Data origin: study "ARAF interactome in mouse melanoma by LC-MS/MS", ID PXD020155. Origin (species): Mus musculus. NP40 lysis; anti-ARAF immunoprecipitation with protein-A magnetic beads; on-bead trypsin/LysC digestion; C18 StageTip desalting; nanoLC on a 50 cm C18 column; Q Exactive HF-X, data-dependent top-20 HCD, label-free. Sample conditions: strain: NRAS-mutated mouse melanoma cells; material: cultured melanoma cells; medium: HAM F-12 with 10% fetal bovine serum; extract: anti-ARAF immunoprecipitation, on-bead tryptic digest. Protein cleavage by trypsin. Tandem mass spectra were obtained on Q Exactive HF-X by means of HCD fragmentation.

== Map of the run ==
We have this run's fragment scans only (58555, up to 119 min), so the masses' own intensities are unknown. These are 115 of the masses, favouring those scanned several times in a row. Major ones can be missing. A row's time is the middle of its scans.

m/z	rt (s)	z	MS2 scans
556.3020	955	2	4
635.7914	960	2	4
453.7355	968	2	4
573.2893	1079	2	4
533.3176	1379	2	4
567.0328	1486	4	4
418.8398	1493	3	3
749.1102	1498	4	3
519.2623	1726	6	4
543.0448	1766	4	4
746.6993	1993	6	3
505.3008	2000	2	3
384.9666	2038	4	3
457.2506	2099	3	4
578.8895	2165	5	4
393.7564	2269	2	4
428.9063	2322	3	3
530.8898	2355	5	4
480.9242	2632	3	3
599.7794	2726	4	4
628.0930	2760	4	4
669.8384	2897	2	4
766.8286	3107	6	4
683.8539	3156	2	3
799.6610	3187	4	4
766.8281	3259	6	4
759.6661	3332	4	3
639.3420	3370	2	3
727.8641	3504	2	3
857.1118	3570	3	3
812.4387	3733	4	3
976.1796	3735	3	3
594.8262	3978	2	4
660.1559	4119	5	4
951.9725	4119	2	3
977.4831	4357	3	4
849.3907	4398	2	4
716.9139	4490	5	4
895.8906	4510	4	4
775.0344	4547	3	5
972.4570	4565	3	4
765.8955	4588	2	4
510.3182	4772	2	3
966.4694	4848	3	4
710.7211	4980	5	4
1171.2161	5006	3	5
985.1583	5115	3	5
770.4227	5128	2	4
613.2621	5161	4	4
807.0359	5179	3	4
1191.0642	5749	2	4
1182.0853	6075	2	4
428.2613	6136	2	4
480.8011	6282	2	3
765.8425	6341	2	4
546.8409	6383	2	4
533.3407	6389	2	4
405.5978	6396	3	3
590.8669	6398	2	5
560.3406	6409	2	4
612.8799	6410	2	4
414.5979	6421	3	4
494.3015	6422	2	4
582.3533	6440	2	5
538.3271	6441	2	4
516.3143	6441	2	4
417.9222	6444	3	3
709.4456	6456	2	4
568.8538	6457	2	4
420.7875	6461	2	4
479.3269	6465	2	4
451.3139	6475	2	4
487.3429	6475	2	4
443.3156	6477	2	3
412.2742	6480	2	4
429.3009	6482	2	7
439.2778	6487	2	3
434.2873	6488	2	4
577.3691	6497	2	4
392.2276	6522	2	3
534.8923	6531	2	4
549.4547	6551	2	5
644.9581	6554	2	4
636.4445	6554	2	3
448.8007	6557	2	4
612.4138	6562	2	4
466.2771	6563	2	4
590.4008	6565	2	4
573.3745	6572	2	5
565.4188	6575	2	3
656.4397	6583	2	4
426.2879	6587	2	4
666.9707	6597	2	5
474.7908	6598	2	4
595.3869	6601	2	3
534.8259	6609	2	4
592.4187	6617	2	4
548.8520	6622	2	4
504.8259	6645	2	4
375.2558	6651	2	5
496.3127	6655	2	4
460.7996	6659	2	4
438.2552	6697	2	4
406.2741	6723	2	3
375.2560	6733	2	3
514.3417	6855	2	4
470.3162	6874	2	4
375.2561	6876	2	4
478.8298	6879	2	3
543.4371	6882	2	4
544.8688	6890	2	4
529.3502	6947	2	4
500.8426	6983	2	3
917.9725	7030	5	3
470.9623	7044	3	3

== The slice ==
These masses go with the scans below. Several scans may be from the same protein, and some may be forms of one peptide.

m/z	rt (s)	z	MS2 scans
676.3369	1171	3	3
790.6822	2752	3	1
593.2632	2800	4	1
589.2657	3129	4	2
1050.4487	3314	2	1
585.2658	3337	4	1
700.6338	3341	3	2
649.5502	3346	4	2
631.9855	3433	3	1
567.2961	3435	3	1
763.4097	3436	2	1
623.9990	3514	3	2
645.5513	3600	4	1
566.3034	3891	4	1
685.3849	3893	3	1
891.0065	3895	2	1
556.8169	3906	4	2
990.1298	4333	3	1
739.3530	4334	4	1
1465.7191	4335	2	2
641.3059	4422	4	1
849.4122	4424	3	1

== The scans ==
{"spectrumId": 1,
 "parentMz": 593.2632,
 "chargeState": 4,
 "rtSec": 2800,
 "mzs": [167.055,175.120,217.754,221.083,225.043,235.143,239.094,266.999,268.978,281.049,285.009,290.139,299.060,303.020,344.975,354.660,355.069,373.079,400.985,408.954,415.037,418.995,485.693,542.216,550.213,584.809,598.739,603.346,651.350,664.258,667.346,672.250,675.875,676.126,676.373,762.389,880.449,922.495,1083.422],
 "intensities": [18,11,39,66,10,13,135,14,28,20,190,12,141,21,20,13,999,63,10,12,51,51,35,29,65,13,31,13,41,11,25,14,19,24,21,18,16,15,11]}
Candidate: RNGHNEM(+15.99)DEPM(+15.99)FTQPLMYK
Probability: 85%
Other candidates: another sequence or form (prob. 15%)
Protein: 2-oxoglutarate dehydrogenase complex component E1 (Ogdh, Q60597)
Assignments: 651.350 (y5); 880.449 (y7); 290.139 (b5^2); 354.660 (b6^2); 485.693 (b8^2); 550.213 (b9^2); 598.739 (b10^2); 672.250 (b11^2); 762.389 (y6-NH3)

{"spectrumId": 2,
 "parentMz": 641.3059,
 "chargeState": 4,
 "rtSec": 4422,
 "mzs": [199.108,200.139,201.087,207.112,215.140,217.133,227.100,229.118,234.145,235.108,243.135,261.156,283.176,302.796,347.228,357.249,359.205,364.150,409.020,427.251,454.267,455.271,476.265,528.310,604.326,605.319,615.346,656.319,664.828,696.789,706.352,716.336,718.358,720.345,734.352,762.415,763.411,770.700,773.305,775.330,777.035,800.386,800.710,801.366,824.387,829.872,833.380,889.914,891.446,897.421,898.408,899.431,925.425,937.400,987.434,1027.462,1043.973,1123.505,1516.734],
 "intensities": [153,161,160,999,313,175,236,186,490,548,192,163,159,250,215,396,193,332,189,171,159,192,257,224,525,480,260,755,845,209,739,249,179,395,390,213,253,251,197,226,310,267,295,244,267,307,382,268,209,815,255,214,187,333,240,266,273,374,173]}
Candidate: YAELLVSQGVVNQPEYEEEISK with a potassium ion in place of a proton (+37.956 Da); the site is not settled
Probability: 90%
Protein: 2-oxoglutarate dehydrogenase complex component E1 (Ogdh, Q60597)
Assignments: 234.145 (y2); 347.228 (y3); 476.265 (y4); 605.319 (y5); 734.352 (y6); 897.421 (y7); 801.366 (y13^2); 829.872 (y14^2); 937.400 (y16^2); 235.108 (b2); 364.150 (b3); 716.336 (y6-H2O); 207.112 (a2); 427.251 (AELL internal)

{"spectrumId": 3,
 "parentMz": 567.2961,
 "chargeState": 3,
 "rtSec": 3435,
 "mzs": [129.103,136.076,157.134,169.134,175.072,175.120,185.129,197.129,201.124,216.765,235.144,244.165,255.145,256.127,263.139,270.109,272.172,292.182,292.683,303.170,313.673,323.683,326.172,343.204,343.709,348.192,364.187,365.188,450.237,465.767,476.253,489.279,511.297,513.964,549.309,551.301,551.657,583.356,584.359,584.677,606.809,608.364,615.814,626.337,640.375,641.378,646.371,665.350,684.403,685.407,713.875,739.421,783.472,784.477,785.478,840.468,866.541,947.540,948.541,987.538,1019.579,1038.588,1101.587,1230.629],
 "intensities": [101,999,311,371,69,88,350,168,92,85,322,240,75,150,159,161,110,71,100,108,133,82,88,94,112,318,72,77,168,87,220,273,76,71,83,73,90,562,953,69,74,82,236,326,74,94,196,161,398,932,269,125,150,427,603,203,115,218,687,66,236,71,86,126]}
Candidate: SSVPVENFTIHGGLSR
Probability: 99%
Protein: 2-oxoglutarate dehydrogenase complex component E1 (Ogdh, Q60597)
Assignments: 175.120 (y1); 489.279 (y5); 626.337 (y6); 313.673 (y6^2); 739.421 (y7); 840.468 (y8); 987.538 (y9); 1101.587 (y10); 551.301 (y10^2); 1230.629 (y11); 615.814 (y11^2); 665.350 (y12^2); 713.875 (y13^2); 476.253 (y13^3); 175.072 (b2); 606.809 (y11-H2O^2); 256.127 (b3-H2O)

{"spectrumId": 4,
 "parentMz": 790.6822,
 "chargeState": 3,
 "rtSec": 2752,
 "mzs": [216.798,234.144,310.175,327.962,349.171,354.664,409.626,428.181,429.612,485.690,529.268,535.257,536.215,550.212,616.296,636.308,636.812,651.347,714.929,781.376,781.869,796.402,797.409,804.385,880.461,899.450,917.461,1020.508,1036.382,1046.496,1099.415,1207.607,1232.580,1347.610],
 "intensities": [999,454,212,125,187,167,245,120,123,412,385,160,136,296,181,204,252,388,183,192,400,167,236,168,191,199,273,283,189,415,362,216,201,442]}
The same neutral mass as scan 1, in a different charge state. The peaks in common include scan 1's b6^2, b8^2, b9^2, y5 and y7.
Candidate: RNGHNEM(+15.99)DEPM(+15.99)FTQPLMYK
Probability: 90%
Protein: 2-oxoglutarate dehydrogenase complex component E1 (Ogdh, Q60597)
Assignments: 310.175 (y2); 651.347 (y5); 880.461 (y7); 636.308 (y10^2); 354.664 (b6^2); 428.181 (b7^2); 485.690 (b8^2); 1099.415 (b9); 550.212 (b9^2); 1207.607 (y10-CH4SO); 636.812 (y10^2 M+1)

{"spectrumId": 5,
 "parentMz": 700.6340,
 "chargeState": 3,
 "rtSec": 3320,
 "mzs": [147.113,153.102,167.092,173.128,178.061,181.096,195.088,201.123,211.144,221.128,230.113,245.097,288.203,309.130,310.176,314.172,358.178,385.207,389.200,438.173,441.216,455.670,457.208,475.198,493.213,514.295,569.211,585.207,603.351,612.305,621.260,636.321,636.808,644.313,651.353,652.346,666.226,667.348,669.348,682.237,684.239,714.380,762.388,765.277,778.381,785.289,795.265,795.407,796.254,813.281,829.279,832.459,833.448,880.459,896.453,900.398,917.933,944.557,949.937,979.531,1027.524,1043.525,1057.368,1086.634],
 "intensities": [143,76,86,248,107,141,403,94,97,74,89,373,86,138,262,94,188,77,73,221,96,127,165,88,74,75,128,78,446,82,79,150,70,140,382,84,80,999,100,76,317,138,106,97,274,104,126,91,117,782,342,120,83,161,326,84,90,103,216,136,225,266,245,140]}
Candidate: GHNEMDEPM(+15.99)FTQPLM(+15.99)YK
Probability: 99%
Protein: 2-oxoglutarate dehydrogenase complex component E1 (Ogdh, Q60597)
Assignments: 147.113 (y1); 310.176 (y2); 457.208 (y3); 667.348 (y5); 795.407 (y6); 896.453 (y7); 1043.525 (y8); 644.313 (y10^2); 195.088 (b2); 309.130 (b3); 438.173 (b4); 569.211 (b5); 684.239 (b6); 813.281 (b7); 455.670 (b8^2); 1057.368 (b9); 603.351 (y5-CH4SO); 778.381 (y6-NH3); 832.459 (y7-CH4SO); 666.226 (b6-H2O); 795.265 (b7-H2O); 796.254 (b7-NH3); 167.092 (a2); 785.289 (a7); 211.144 (PL internal); 230.113 (TQ internal); 245.097 (PM(+15.99) internal); 358.178 (PLM(+15.99) internal); 493.213 (PM(+15.99)FT internal)

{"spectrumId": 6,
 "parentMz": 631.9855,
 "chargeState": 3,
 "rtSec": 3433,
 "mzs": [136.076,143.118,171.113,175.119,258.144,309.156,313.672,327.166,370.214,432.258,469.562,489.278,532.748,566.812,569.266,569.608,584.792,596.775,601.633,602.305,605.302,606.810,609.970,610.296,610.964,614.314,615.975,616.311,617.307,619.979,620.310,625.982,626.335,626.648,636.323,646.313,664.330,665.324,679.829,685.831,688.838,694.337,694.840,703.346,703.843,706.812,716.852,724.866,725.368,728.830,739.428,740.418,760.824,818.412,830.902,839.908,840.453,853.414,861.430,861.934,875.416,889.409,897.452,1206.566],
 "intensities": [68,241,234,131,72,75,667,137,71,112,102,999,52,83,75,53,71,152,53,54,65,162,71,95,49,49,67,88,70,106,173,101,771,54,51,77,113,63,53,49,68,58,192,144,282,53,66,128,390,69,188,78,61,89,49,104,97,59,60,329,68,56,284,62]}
Candidate: VASSVPVENFTIHGGLSR and an aluminium ion in place of three protons (+23.958 Da), position not fixed by the fragments
Probability: 40%
Other candidates: another sequence or form (prob. 60%)
Protein: 2-oxoglutarate dehydrogenase complex component E1 (Ogdh, Q60597), if the peptide is right
Assignments: 175.119 (y1); 432.258 (y4); 489.278 (y5); 626.335 (y6); 313.672 (y6^2); 739.428 (y7); 370.214 (y7^2); 171.113 (b2); 258.144 (b3); 703.346 (b13^2); 716.852 (y13-H2O^2); 853.414 (y16-H2O^2); 327.166 (b4-H2O); 889.409 (b9-H2O); 694.337 (b13-H2O^2); 143.118 (a2); 625.982 (p-H2O^3)

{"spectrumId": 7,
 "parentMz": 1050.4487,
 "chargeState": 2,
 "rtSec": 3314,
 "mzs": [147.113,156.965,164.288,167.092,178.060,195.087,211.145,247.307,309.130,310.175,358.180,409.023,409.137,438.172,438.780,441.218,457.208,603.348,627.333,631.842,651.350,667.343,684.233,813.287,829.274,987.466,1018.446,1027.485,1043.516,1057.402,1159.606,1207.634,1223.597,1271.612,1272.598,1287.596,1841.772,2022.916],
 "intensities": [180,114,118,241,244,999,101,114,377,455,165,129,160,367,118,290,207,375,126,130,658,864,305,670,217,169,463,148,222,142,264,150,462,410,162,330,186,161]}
The same neutral mass as scan 5, at another charge and at about the same time. Recurring here: that scan's b4, b6, b7, y1, y2, y3, y5 and y8.
Candidate: GHNEMDEPM(+15.99)FTQPLM(+15.99)YK
Probability: 75%
Other candidates: GHNEM(+15.99)DEPMFTQPLM(+15.99)YK (prob. 20%)
Protein: 2-oxoglutarate dehydrogenase complex component E1 (Ogdh, Q60597)
Assignments, taking the likeliest candidate: 147.113 (y1); 310.175 (y2); 457.208 (y3); 667.343 (y5); 1043.516 (y8); 1287.596 (y10); 195.087 (b2); 309.130 (b3); 438.172 (b4); 684.233 (b6); 813.287 (b7); 603.348 (y5-CH4SO); 167.092 (a2); 1018.446 (p-CH4SO^2); 211.145 (PL internal); 358.180 (PLM(+15.99) internal)

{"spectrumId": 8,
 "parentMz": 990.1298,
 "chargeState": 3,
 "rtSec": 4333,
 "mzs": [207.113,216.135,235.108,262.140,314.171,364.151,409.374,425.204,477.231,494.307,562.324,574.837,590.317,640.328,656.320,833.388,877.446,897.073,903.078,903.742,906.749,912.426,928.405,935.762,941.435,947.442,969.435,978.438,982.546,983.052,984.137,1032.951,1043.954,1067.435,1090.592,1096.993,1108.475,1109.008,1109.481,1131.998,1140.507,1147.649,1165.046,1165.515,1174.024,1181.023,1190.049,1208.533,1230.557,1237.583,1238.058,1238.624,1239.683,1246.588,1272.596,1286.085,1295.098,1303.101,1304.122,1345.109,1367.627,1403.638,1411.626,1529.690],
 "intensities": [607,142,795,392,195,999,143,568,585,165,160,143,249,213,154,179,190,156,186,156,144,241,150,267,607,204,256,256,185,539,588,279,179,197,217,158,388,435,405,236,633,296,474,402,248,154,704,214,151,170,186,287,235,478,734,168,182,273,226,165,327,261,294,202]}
Candidate: YAELLVSQGVVNQPEYEEEISKYDK and a calcium ion in place of two protons (+37.947 Da), position not fixed by the fragments
Probability: 40%
Other candidates: another sequence or form (prob. 60%)
Protein: 2-oxoglutarate dehydrogenase complex component E1 (Ogdh, Q60597), if the peptide is right
Assignments: 262.140 (y2); 425.204 (y3); 640.328 (y5); 1032.951 (y17^2); 1096.993 (y18^2); 1140.507 (y19^2); 1190.049 (y20^2); 1246.588 (y21^2); 1303.101 (y22^2); 1367.627 (y23^2); 235.108 (b2); 364.151 (b3); 477.231 (b4); 590.317 (b5); 1272.596 (b22^2); 1411.626 (b24^2); 1131.998 (y19-NH3^2); 1181.023 (y20-H2O^2); 1237.583 (y21-H2O^2); 1238.058 (y21-NH3^2); 1345.109 (b23-H2O^2); 207.113 (a2); 562.324 (a5); 984.137 (p-H2O^3); 216.135 (SK internal); 314.171 (AEL internal)

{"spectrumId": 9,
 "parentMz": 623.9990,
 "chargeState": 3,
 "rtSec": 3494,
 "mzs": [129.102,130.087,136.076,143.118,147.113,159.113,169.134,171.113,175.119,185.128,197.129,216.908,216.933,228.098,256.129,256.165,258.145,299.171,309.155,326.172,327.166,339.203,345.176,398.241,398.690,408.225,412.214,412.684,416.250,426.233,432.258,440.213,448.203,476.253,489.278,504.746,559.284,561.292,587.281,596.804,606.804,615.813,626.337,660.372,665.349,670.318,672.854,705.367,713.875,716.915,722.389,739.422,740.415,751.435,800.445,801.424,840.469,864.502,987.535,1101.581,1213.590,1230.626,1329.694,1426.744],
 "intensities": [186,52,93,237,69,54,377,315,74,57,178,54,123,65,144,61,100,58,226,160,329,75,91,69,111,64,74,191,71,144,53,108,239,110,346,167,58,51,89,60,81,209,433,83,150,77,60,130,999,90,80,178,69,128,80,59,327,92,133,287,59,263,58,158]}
Relative to scan 3, this peptide measures about 170.11 Da heavier. Recurring here: that scan's y7, y8, y9, y10, y11, y11^2, y12^2 and y13^2. Moved by the same mass: that scan's b2 to 345.176 (b4 here).
Candidate: VASSVPVENFTIHGGLSR
Probability: 99%
Protein: 2-oxoglutarate dehydrogenase complex component E1 (Ogdh, Q60597)
Assignments: 175.119 (y1); 432.258 (y4); 489.278 (y5); 626.337 (y6); 739.422 (y7); 840.469 (y8); 987.535 (y9); 1101.581 (y10); 1230.626 (y11); 615.813 (y11^2); 1329.694 (y12); 665.349 (y12^2); 1426.744 (y13); 713.875 (y13^2); 171.113 (b2); 258.145 (b3); 345.176 (b4); 722.389 (y7-NH3); 1213.590 (y11-NH3); 606.804 (y11-H2O^2); 705.367 (y13-NH3^2); 327.166 (b4-H2O); 426.233 (b5-H2O); 143.118 (a2); 169.134 (VP-CO internal); 197.129 (VP internal); 326.172 (PVE internal); 440.213 (PVEN internal); 476.253 (NFTI internal); 587.281 (PVENF internal)

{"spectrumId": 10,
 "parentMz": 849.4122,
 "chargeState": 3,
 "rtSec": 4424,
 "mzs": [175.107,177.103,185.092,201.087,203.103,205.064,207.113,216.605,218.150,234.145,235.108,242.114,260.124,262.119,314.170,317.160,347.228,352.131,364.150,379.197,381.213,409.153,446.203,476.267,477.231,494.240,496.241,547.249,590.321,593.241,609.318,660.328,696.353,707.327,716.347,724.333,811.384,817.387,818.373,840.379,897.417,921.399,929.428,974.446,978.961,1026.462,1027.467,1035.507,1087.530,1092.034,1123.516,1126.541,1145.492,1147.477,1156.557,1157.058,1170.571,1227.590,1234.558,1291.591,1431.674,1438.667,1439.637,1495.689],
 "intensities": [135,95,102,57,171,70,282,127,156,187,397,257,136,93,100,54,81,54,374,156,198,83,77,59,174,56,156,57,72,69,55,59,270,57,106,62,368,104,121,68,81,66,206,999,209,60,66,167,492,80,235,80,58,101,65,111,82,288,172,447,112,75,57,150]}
Candidate: YAELLVSQGVVNQPEYEEEISK with a sodium ion in place of a proton (+21.982 Da) (unlocalised)
Probability: 40%
Other candidates: another sequence or form (prob. 60%)
Protein: 2-oxoglutarate dehydrogenase complex component E1 (Ogdh, Q60597), if the peptide is right
Assignments: 234.145 (y2); 347.228 (y3); 476.267 (y4); 897.417 (y7); 1145.492 (y9); 929.428 (y16^2); 978.961 (y17^2); 1035.507 (y18^2); 1092.034 (y19^2); 1156.557 (y20^2); 235.108 (b2); 364.150 (b3); 477.231 (b4); 590.321 (b5); 716.347 (y6-H2O); 207.113 (a2); 314.170 (AEL internal); 1157.058 (y20^2 M+1)

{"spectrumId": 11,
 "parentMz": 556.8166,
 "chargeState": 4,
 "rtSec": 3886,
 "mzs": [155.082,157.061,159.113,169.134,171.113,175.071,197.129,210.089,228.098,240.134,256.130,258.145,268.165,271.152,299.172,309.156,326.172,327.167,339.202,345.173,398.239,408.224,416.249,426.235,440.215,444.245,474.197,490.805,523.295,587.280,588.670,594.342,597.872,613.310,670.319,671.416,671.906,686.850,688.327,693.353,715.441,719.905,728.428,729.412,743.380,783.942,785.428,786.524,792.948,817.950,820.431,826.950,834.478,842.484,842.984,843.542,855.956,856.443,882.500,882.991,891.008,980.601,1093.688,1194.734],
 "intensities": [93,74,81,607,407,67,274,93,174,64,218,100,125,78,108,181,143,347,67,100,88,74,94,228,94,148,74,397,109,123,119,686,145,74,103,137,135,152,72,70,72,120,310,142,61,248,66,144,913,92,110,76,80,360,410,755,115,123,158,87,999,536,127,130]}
Relative to scan 9, the neutral mass is about 354.26 Da heavier. Shared peaks include that scan's b2 and b3. Shifted by that mass: scan 9's y4 to 786.524 (y7 here), y5 to 843.542 (y8 here), y6 to 980.601 (y9 here), y7 to 1093.688 (y10 here), y8 to 1194.734 (y11 here).
Candidate: VASSVPVENFTIHGGLSRILK
Probability: 99%
Protein: 2-oxoglutarate dehydrogenase complex component E1 (Ogdh, Q60597)
Assignments: 786.524 (y7); 843.542 (y8); 980.601 (y9); 490.805 (y9^2); 1093.688 (y10); 1194.734 (y11); 597.872 (y11^2); 728.428 (y13^2); 792.948 (y14^2); 842.484 (y15^2); 891.008 (y16^2); 594.342 (y16^3); 171.113 (b2); 258.145 (b3); 444.245 (b5); 783.942 (y14-H2O^2); 882.500 (y16-NH3^2); 240.134 (b3-H2O); 327.167 (b4-H2O); 426.235 (b5-H2O); 523.295 (b6-H2O); 416.249 (a5); 157.061 (SS-H2O internal); 169.134 (VP-CO internal); 175.071 (SS internal); 197.129 (VP internal); 326.172 (PVE internal); 440.215 (PVEN internal); 587.280 (PVENF internal); 688.327 (PVENFT internal); 842.984 (y15^2 M+1)

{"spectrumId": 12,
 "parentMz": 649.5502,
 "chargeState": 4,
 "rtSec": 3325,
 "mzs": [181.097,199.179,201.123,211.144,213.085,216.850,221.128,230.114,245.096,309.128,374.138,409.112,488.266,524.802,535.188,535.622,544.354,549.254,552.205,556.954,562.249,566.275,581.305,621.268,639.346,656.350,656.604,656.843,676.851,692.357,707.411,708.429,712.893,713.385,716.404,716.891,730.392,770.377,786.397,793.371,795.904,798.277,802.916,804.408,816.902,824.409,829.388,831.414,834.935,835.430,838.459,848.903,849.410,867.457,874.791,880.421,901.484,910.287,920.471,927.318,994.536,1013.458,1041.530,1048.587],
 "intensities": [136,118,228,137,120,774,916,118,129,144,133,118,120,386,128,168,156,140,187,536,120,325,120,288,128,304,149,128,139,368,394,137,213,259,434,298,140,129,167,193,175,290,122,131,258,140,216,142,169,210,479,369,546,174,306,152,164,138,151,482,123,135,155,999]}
Candidate: NGHNEMDEPM(+15.99)FTQPLMYKQIR
Probability: 99%
Protein: 2-oxoglutarate dehydrogenase complex component E1 (Ogdh, Q60597)
Assignments: 544.354 (y4); 707.411 (y5); 838.459 (y6); 1048.587 (y8); 524.802 (y8^2); 639.346 (y10^2); 712.893 (y11^2); 786.397 (y12^2); 834.935 (y13^2); 556.954 (y13^3); 309.128 (b3); 552.205 (b5); 798.277 (b7); 927.318 (b8); 1013.458 (y16-H2O^2); 535.188 (b5-NH3); 910.287 (b8-NH3); 374.138 (EPM(+15.99) internal); 621.268 (PM(+15.99)FTQ internal); 835.430 (y13^2 M+1)

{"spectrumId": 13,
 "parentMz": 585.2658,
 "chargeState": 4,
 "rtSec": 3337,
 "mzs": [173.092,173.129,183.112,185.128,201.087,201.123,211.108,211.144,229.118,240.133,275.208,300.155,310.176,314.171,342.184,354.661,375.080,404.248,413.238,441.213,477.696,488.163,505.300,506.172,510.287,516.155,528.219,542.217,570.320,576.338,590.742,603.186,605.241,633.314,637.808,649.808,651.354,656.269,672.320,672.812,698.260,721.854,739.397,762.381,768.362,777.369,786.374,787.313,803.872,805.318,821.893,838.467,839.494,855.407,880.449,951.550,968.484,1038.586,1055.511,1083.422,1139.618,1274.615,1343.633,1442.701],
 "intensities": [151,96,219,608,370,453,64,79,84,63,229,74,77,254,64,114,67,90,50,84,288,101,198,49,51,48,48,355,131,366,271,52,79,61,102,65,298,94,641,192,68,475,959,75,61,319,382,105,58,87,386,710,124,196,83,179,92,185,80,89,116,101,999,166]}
Relative to scan 1, the neutral mass is about 31.99 Da lighter. Recurring here: scan 1's b6^2, y5 and y7. Moved by the same mass, divided by the ion's charge: scan 1's b11^2 to 656.269.
Candidate: RNGHNEMDEPMFTQPLMYK
Probability: 90%
Protein: 2-oxoglutarate dehydrogenase complex component E1 (Ogdh, Q60597)
Assignments: 310.176 (y2); 441.213 (y3); 651.354 (y5); 880.449 (y7); 354.661 (b6^2); 477.696 (b8^2); 1083.422 (b9); 542.217 (b9^2); 590.742 (b10^2); 656.269 (b11^2); 762.381 (y6-NH3)

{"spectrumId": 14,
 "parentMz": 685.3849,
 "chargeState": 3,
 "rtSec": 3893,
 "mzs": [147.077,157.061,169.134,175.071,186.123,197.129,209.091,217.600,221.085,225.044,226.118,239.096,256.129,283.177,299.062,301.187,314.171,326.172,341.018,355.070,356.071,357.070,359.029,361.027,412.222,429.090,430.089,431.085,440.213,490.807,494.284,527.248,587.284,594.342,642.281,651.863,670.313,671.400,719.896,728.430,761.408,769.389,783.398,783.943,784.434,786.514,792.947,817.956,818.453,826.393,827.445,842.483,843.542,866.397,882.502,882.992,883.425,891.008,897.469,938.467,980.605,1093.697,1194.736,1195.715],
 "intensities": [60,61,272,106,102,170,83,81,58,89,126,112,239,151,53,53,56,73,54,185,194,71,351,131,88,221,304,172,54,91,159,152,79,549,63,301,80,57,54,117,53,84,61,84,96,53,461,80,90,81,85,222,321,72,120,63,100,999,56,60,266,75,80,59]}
Against scan 11, this peptide measures about 170.10 Da lighter. The peaks in common include scan 11's y9^2, y10, y11, y13^2, y14^2, y15^2, y16^2 and y16^3.
Candidate: SSVPVENFTIHGGLSRILK
Probability: 99%
Protein: 2-oxoglutarate dehydrogenase complex component E1 (Ogdh, Q60597)
Assignments: 786.514 (y7); 843.542 (y8); 980.605 (y9); 490.807 (y9^2); 1093.697 (y10); 1194.736 (y11); 671.400 (y12^2); 728.430 (y13^2); 792.947 (y14^2); 842.483 (y15^2); 891.008 (y16^2); 594.342 (y16^3); 175.071 (b2); 783.943 (y14-H2O^2); 784.434 (y14-NH3^2); 882.502 (y16-NH3^2); 157.061 (b2-H2O); 256.129 (b3-H2O); 147.077 (a2); 326.172 (PVE internal); 440.213 (PVEN internal); 587.284 (PVENF internal)

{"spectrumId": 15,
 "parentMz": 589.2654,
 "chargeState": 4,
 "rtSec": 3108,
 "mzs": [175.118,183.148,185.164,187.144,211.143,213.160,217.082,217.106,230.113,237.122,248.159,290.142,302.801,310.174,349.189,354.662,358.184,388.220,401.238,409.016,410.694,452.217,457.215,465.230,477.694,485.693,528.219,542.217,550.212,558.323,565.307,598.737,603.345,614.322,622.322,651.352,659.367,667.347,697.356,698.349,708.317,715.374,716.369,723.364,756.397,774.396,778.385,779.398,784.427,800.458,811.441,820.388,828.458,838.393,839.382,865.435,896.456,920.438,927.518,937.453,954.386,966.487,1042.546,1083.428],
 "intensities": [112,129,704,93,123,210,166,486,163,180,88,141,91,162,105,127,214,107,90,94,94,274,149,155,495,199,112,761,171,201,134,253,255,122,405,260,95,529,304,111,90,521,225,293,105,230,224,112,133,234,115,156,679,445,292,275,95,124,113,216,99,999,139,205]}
Relative to scan 1, this peptide measures about 15.99 Da lighter. Shared peaks include that scan's b5^2 and b6^2. Moved by the same mass, divided by the ion's charge: that scan's b8^2 to 477.694, b9^2 to 542.217.
Candidate: RNGHNEMDEPMFTQPLM(+15.99)YK
Probability: 99%
Protein: 2-oxoglutarate dehydrogenase complex component E1 (Ogdh, Q60597)
Assignments: 310.174 (y2); 457.215 (y3); 667.347 (y5); 896.456 (y7); 465.230 (b4); 290.142 (b5^2); 708.317 (b6); 354.662 (b6^2); 954.386 (b8); 477.694 (b8^2); 1083.428 (b9); 542.217 (b9^2); 778.385 (y6-NH3)

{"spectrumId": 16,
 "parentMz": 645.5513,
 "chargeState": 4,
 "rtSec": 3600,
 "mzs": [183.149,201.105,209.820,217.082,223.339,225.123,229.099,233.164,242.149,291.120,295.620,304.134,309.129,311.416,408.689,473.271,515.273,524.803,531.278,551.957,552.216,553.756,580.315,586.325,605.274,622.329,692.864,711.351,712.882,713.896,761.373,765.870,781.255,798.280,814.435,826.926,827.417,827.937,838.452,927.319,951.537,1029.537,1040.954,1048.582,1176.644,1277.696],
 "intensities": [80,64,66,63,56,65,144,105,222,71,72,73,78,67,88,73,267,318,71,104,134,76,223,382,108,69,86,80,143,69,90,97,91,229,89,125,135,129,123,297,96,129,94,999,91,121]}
Against scan 12, the neutral mass is about 16.00 Da lighter. Recurring here: that scan's b3, b5, b7, b8, y6, y8, y8^2 and y11^2. Moved by the same mass, divided by the ion's charge: scan 12's y13^2 to 826.926.
Candidate: NGHNEMDEPMFTQPLMYKQIR
Probability: 99%
Protein: 2-oxoglutarate dehydrogenase complex component E1 (Ogdh, Q60597)
Assignments: 838.452 (y6); 951.537 (y7); 1048.582 (y8); 524.803 (y8^2); 1176.644 (y9); 1277.696 (y10); 712.882 (y11^2); 826.926 (y13^2); 309.129 (b3); 552.216 (b5); 798.280 (b7); 927.319 (b8); 580.315 (y9-NH3^2); 291.120 (b3-H2O); 781.255 (b7-NH3); 201.105 (PM-CO internal); 229.099 (PM internal); 242.149 (QI internal); 605.274 (PMFTQ internal)

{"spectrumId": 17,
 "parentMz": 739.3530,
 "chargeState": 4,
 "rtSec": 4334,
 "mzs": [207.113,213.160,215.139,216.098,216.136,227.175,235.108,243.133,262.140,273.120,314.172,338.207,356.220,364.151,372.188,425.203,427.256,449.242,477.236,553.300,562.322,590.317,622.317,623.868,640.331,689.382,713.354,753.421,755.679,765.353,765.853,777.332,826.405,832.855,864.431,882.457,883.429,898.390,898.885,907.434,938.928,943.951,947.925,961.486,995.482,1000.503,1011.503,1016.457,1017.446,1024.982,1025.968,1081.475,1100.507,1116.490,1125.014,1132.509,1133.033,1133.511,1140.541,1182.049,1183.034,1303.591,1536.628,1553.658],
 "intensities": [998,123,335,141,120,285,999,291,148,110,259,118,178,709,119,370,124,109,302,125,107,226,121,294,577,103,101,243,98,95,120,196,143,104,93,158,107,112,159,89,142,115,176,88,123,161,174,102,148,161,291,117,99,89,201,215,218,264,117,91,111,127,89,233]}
Against scan 2, this peptide measures about 392.19 Da heavier. The peaks in common include that scan's b2 and b3. Shifted by that mass, divided by the ion's charge: that scan's y14^2 to 1025.968 (y17^2 here), y16^2 to 1133.511 (y19^2 here).
Candidate: YAELLVSQGVVNQPEYEEEISKYDK plus an aluminium ion in place of three protons (+23.958 Da), site not determined
Probability: 90%
Protein: 2-oxoglutarate dehydrogenase complex component E1 (Ogdh, Q60597)
Assignments: 262.140 (y2); 425.203 (y3); 553.300 (y4); 640.331 (y5); 753.421 (y6); 882.457 (y7); 1011.503 (y8); 1140.541 (y9); 1303.591 (y10); 1553.658 (y12); 777.332 (y12^2); 898.390 (y14^2); 947.925 (y15^2); 1025.968 (y17^2); 1133.511 (y19^2); 1183.034 (y20^2); 864.431 (y22^3); 907.434 (y23^3); 235.108 (b2); 364.151 (b3); 477.236 (b4); 590.317 (b5); 689.382 (b6); 961.486 (b9); 622.317 (y5-H2O); 1536.628 (y12-NH3); 832.855 (y13-NH3^2); 1017.446 (y17-NH3^2); 1081.475 (y18-NH3^2); 207.113 (a2); 449.242 (a4); 562.322 (a5); 213.160 (LV internal); 215.139 (EL-CO internal); 216.098 (SQ internal); 216.136 (SK internal); 227.175 (LL internal); 243.133 (EL internal); 273.120 (SQG internal); 314.172 (AEL internal); 338.207 (ELL-H2O internal); 356.220 (ELL internal); 372.188 (VSQG internal); 427.256 (AELL internal); 898.885 (y14^2 M+1)

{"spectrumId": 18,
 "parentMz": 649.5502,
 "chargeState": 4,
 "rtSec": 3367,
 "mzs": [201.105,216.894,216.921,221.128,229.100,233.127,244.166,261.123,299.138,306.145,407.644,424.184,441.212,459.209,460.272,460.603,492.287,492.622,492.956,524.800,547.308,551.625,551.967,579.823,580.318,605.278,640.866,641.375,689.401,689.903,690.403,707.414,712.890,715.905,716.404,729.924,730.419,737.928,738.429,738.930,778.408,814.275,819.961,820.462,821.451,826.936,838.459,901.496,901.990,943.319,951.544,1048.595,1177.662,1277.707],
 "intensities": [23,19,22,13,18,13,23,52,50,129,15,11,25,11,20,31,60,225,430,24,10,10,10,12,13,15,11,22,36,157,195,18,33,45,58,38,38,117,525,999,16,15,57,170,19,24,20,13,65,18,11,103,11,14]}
Same precursor as scan 12. A modification may sit on another residue here, which would move the fragments between the two sites. Shared peaks include that scan's y5, y6, y8, y8^2 and y11^2.
Candidate: NGHNEM(+15.99)DEPMFTQPLMYKQIR
Probability: 90%
Protein: 2-oxoglutarate dehydrogenase complex component E1 (Ogdh, Q60597)
Assignments: 707.414 (y5); 838.459 (y6); 951.544 (y7); 1048.595 (y8); 524.800 (y8^2); 1277.707 (y10); 712.890 (y11^2); 778.408 (y12^2); 826.936 (y13^2); 551.625 (y13^3); 814.275 (b7); 407.644 (b7^2); 943.319 (b8); 580.318 (y9-NH3^2)

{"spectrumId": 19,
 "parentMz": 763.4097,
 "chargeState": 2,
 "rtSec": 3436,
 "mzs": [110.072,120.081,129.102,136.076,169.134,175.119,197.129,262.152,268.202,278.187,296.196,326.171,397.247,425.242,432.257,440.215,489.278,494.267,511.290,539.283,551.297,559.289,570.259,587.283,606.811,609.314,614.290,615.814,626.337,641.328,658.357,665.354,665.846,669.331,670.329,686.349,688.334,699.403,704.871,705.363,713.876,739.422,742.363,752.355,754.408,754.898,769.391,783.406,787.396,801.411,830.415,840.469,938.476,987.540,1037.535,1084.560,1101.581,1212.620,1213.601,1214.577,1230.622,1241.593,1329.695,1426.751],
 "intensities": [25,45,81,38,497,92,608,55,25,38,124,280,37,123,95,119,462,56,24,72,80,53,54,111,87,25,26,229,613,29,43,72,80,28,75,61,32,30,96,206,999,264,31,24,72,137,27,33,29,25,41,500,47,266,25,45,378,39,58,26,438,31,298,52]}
Against scan 3, this peptide measures about 174.06 Da lighter. Recurring here: that scan's y8, y9, y10, y10^2, y11, y11^2, y12^2 and y13^2.
Candidate: VPVENFTIHGGLSR
Probability: 99%
Protein: 2-oxoglutarate dehydrogenase complex component E1 (Ogdh, Q60597)
Assignments: 175.119 (y1); 262.152 (y2); 432.257 (y4); 489.278 (y5); 626.337 (y6); 739.422 (y7); 840.469 (y8); 987.540 (y9); 494.267 (y9^2); 1101.581 (y10); 551.297 (y10^2); 1230.622 (y11); 615.814 (y11^2); 1329.695 (y12); 665.354 (y12^2); 1426.751 (y13); 713.876 (y13^2); 197.129 (b2); 296.196 (b3); 425.242 (b4); 539.283 (b5); 686.349 (b6); 787.396 (b7); 1037.535 (b9); 609.314 (y6-NH3); 1084.560 (y10-NH3); 1212.620 (y11-H2O); 1213.601 (y11-NH3); 606.811 (y11-H2O^2); 704.871 (y13-H2O^2); 705.363 (y13-NH3^2); 278.187 (b3-H2O); 669.331 (b6-NH3); 769.391 (b7-H2O); 169.134 (a2); 268.202 (a3); 397.247 (a4); 511.290 (a5); 658.357 (a6); 754.408 (p-H2O^2); 754.898 (p-NH3^2); 326.171 (PVE internal); 440.215 (PVEN internal); 587.283 (PVENF internal); 688.334 (PVENFT internal); 110.072 (immonium H); 120.081 (immonium F)

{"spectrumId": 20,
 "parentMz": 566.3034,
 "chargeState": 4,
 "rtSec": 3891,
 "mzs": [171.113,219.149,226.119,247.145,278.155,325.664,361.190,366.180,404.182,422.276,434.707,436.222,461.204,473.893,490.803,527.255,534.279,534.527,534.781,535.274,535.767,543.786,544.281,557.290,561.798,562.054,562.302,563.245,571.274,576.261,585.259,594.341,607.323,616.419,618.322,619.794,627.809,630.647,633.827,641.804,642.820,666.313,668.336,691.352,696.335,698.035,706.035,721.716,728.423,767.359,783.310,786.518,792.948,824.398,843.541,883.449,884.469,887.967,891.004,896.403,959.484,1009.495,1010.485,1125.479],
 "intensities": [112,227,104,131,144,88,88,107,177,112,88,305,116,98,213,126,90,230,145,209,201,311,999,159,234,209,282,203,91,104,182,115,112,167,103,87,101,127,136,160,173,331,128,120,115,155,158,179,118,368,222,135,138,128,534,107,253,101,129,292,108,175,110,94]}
Candidate: no confident match

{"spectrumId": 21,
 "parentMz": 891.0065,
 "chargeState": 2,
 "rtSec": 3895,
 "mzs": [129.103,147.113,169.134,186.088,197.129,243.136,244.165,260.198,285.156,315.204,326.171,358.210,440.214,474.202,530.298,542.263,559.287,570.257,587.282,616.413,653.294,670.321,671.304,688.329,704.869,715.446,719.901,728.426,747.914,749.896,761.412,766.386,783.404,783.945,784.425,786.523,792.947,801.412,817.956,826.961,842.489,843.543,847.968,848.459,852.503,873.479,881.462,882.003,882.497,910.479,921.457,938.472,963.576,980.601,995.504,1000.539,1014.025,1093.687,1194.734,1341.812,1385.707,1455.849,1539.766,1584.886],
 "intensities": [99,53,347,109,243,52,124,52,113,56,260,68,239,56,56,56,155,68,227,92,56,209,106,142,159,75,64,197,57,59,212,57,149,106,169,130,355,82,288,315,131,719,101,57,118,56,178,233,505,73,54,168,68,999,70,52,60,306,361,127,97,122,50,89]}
Relative to scan 14, this peptide measures about 273.13 Da lighter. The peaks in common include scan 14's y7, y8, y9, y10, y11, y13^2, y14^2 and y15^2.
Candidate: PVENFTIHGGLSRILK
Probability: 99%
Protein: 2-oxoglutarate dehydrogenase complex component E1 (Ogdh, Q60597)
Assignments: 147.113 (y1); 260.198 (y2); 616.413 (y5); 786.523 (y7); 843.543 (y8); 980.601 (y9); 1093.687 (y10); 1194.734 (y11); 1341.812 (y12); 1455.849 (y13); 728.426 (y13^2); 1584.886 (y14); 792.947 (y14^2); 842.489 (y15^2); 197.129 (b2); 326.171 (b3); 440.214 (b4); 587.282 (b5); 688.329 (b6); 801.412 (b7); 938.472 (b8); 995.504 (b9); 704.869 (b13^2); 761.412 (b14^2); 817.956 (b15^2); 129.103 (y1-H2O); 963.576 (y9-NH3); 783.945 (y14-H2O^2); 784.425 (y14-NH3^2); 570.257 (b5-NH3); 670.321 (b6-H2O); 671.304 (b6-NH3); 783.404 (b7-H2O); 921.457 (b8-NH3); 169.134 (a2); 559.287 (a5); 910.479 (a8); 882.003 (p-H2O^2); 882.497 (p-NH3^2)

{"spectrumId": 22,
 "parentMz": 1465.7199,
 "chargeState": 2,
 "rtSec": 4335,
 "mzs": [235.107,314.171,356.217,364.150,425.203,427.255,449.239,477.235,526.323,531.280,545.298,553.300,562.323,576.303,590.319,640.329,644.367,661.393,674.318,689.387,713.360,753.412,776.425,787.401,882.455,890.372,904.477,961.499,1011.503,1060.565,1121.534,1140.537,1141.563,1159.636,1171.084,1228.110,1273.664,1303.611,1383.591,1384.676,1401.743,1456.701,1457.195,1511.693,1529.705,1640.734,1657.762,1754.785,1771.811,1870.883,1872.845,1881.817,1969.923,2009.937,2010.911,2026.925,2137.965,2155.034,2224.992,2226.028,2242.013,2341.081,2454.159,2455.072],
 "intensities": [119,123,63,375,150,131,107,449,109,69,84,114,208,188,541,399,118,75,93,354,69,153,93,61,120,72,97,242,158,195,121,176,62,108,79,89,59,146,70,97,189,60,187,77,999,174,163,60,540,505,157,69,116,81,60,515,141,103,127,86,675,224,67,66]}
Relative to scan 17, the neutral mass is about 23.96 Da lighter. The peaks in common include scan 17's y3, y4, y5, y6, y7, y8, y9 and y10. Moved by the same mass, divided by the ion's charge: scan 17's y12 to 1529.705, y19^2 to 1121.534.
Candidate: YAELLVSQGVVNQPEYEEEISKYDK
Probability: 99%
Protein: 2-oxoglutarate dehydrogenase complex component E1 (Ogdh, Q60597)
Assignments: 425.203 (y3); 553.300 (y4); 640.329 (y5); 753.412 (y6); 882.455 (y7); 1011.503 (y8); 1140.537 (y9); 1303.611 (y10); 1529.705 (y12); 1657.762 (y13); 1771.811 (y14); 1870.883 (y15); 1969.923 (y16); 2026.925 (y17); 2155.034 (y18); 2242.013 (y19); 1121.534 (y19^2); 2341.081 (y20); 1171.084 (y20^2); 235.107 (b2); 364.150 (b3); 477.235 (b4); 590.319 (b5); 689.387 (b6); 776.425 (b7); 904.477 (b8); 961.499 (b9); 1060.565 (b10); 1159.636 (b11); 1273.664 (b12); 1401.743 (b13); 1511.693 (y12-H2O); 1640.734 (y13-NH3); 1754.785 (y14-NH3); 2009.937 (y17-NH3); 2137.965 (y18-NH3); 2224.992 (y19-NH3); 449.239 (a4); 562.323 (a5); 661.393 (a6); 1456.701 (p-H2O^2); 1457.195 (p-NH3^2); 314.171 (AEL internal); 356.217 (ELL internal); 427.255 (AELL internal)

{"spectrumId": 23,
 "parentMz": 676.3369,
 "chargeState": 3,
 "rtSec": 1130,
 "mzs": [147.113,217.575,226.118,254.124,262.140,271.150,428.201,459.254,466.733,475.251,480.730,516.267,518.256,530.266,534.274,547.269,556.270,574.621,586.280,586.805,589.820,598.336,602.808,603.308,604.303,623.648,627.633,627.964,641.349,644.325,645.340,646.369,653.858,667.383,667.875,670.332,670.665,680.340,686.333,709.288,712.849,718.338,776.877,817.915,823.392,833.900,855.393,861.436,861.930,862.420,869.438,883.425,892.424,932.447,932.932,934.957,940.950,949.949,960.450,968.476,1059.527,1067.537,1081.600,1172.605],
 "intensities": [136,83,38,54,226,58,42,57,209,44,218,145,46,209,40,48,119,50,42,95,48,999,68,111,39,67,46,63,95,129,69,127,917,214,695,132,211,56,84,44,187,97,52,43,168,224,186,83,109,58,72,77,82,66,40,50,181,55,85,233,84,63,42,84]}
Candidate: GTFSHRHHVLHDQNVDK
Probability: 99%
Protein: 2-oxoglutarate dehydrogenase complex component E1 (Ogdh, Q60597)
Assignments: 147.113 (y1); 262.140 (y2); 475.251 (y4); 603.308 (y5); 718.338 (y6); 855.393 (y7); 428.201 (y7^2); 968.476 (y8); 1067.537 (y9); 534.274 (y9^2); 602.808 (y10^2); 817.915 (y13^2); 861.436 (y14^2); 574.621 (y14^3); 934.957 (y15^2); 623.648 (y15^3); 686.333 (b6); 823.392 (b7); 960.450 (b8); 480.730 (b8^2); 1059.527 (b9); 530.266 (b9^2); 1172.605 (b10); 586.805 (b10^2); 712.849 (b12^2); 776.877 (b13^2); 833.900 (b14^2); 883.425 (b15^2); 940.950 (b16^2); 586.280 (y5-NH3); 670.332 (p-H2O^3); 670.665 (p-NH3^3); 518.256 (SHRH internal); 861.930 (y14^2 M+1)

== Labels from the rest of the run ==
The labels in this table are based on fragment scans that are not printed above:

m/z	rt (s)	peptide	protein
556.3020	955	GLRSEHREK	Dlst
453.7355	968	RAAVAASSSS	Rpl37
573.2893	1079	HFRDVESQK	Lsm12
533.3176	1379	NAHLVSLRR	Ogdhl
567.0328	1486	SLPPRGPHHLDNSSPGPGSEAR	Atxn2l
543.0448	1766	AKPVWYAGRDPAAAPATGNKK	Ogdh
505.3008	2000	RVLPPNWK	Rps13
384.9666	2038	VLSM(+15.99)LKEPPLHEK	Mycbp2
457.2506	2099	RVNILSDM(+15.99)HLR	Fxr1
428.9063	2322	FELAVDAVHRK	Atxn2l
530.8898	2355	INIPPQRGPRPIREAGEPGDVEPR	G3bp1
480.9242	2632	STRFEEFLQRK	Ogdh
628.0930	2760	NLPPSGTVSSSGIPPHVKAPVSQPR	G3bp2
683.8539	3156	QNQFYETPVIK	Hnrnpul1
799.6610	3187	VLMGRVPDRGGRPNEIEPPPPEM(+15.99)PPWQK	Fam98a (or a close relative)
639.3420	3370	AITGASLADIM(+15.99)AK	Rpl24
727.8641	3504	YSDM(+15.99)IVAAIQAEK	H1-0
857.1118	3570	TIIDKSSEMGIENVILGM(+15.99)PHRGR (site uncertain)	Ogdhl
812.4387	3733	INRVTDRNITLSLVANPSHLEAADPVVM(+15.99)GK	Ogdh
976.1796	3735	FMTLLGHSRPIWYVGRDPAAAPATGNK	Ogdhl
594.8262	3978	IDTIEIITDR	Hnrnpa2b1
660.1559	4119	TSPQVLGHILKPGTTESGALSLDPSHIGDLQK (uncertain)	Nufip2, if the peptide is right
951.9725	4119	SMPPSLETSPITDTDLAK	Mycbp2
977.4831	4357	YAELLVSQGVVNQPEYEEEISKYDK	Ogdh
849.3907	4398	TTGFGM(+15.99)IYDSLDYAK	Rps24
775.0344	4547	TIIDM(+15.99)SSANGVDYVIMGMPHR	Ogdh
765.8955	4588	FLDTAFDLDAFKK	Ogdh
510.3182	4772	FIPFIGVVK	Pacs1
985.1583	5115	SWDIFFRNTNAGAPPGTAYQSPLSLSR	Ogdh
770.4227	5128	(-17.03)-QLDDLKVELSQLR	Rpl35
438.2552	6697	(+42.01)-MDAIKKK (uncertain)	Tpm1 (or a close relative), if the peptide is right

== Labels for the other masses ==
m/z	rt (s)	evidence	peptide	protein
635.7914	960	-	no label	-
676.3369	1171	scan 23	GTFSHRHHVLHDQNVDK	Ogdh
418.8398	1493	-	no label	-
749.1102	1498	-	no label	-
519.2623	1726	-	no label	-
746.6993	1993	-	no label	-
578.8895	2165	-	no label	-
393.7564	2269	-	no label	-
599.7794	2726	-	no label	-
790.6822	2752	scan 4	RNGHNEM(+15.99)DEPM(+15.99)FTQPLMYK	Ogdh
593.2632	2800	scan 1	RNGHNEM(+15.99)DEPM(+15.99)FTQPLMYK	Ogdh
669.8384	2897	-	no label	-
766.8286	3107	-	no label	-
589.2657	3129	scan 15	RNGHNEMDEPMFTQPLM(+15.99)YK	Ogdh
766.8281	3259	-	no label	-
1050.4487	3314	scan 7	GHNEMDEPM(+15.99)FTQPLM(+15.99)YK (site uncertain)	Ogdh
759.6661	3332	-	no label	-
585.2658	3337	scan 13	RNGHNEMDEPMFTQPLMYK	Ogdh
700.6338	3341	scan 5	GHNEMDEPM(+15.99)FTQPLM(+15.99)YK	Ogdh
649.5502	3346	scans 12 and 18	NGHNEMDEPM(+15.99)FTQPLMYKQIR	Ogdh
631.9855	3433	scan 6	VASSVPVENFTIHGGLSR with an aluminium ion in place of three protons (+23.958 Da) (unlocalised) (only a guess)	Ogdh, if the peptide is right
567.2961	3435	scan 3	SSVPVENFTIHGGLSR	Ogdh
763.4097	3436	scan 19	VPVENFTIHGGLSR	Ogdh
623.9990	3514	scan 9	VASSVPVENFTIHGGLSR	Ogdh
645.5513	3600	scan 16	NGHNEMDEPMFTQPLMYKQIR	Ogdh
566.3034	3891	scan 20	no label	-
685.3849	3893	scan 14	SSVPVENFTIHGGLSRILK	Ogdh
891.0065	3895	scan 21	PVENFTIHGGLSRILK	Ogdh
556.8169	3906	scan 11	VASSVPVENFTIHGGLSRILK	Ogdh
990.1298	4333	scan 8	YAELLVSQGVVNQPEYEEEISKYDK and a calcium ion in place of two protons (+37.947 Da), position not fixed by the fragments (only a guess)	Ogdh, if the peptide is right
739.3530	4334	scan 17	YAELLVSQGVVNQPEYEEEISKYDK plus an aluminium ion in place of three protons (+23.958 Da), site not determined	Ogdh
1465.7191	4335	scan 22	YAELLVSQGVVNQPEYEEEISKYDK	Ogdh
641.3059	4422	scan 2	YAELLVSQGVVNQPEYEEEISK with a potassium ion in place of a proton (+37.956 Da); the site is not settled	Ogdh
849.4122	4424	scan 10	YAELLVSQGVVNQPEYEEEISK, carrying a sodium ion in place of a proton (+21.982 Da) at an undetermined site (only a guess)	Ogdh, if the peptide is right
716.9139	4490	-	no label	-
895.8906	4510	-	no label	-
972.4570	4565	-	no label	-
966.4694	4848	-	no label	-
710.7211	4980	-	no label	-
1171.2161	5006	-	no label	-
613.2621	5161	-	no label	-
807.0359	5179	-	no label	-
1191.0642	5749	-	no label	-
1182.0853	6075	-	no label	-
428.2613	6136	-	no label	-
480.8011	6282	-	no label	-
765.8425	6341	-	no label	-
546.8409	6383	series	likely an ethoxylated polymer, in a series 44.026 Da apart in neutral mass	-
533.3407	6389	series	likely an ethoxylated polymer, in a series 44.026 Da apart in neutral mass	-
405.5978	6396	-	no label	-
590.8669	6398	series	likely an ethoxylated polymer, in a series 44.026 Da apart in neutral mass	-
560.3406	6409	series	likely an ethoxylated polymer, in a series 44.026 Da apart in neutral mass	-
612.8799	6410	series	likely an ethoxylated polymer, in a series 44.026 Da apart in neutral mass	-
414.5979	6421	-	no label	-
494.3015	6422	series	likely an ethoxylated polymer, in a series 44.026 Da apart in neutral mass	-
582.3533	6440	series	likely an ethoxylated polymer, in a series 44.026 Da apart in neutral mass	-
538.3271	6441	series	likely an ethoxylated polymer, in a series 44.026 Da apart in neutral mass	-
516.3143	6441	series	likely an ethoxylated polymer, in a series 44.026 Da apart in neutral mass	-
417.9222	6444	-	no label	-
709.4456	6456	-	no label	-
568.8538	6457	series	likely an ethoxylated polymer, in a series 44.026 Da apart in neutral mass	-
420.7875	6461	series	likely an ethoxylated polymer, in a series 44.026 Da apart in neutral mass	-
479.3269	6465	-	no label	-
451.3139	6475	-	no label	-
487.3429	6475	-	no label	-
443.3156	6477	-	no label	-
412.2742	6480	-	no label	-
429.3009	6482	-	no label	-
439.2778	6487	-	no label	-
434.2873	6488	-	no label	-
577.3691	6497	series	likely an ethoxylated polymer, in a series 44.026 Da apart in neutral mass	-
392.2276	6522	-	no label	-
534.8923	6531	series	likely an ethoxylated polymer, in a series 44.026 Da apart in neutral mass	-
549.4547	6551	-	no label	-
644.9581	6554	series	likely an ethoxylated polymer, in a series 44.026 Da apart in neutral mass	-
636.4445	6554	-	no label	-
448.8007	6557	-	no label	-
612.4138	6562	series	likely an ethoxylated polymer, in a series 44.026 Da apart in neutral mass	-
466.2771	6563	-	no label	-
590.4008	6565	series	likely an ethoxylated polymer, in a series 44.026 Da apart in neutral mass	-
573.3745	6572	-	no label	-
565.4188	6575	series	likely an ethoxylated polymer, in a series 44.026 Da apart in neutral mass	-
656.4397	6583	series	likely an ethoxylated polymer, in a series 44.026 Da apart in neutral mass	-
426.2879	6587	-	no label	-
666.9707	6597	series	likely an ethoxylated polymer, in a series 44.026 Da apart in neutral mass	-
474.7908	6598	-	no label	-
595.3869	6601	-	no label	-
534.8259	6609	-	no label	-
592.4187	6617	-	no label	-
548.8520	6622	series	likely an ethoxylated polymer, in a series 44.026 Da apart in neutral mass	-
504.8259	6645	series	likely an ethoxylated polymer, in a series 44.026 Da apart in neutral mass	-
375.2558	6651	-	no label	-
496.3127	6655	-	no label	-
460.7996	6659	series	likely an ethoxylated polymer, in a series 44.026 Da apart in neutral mass	-
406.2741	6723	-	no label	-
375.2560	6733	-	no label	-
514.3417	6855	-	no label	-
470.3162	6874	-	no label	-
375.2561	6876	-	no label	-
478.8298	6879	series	likely an ethoxylated polymer, in a series 44.026 Da apart in neutral mass	-
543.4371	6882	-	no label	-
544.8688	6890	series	likely an ethoxylated polymer, in a series 44.026 Da apart in neutral mass	-
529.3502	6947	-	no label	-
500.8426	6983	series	likely an ethoxylated polymer, in a series 44.026 Da apart in neutral mass	-
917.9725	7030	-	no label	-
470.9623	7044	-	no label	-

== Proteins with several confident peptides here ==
- Scans 1, 2, 3, 4, 5, 7, 9, 11, 12, 13, 14, 15, 16, 17, 18, 19, 21, 22 and 23: 12 peptides of 2-oxoglutarate dehydrogenase complex component E1 (Ogdh, Q60597). These scans cover residues 510-531, 540-564, 620-640 and 681-697 of its 1023 residues. Scans 6, 8 and 10 may belong here too.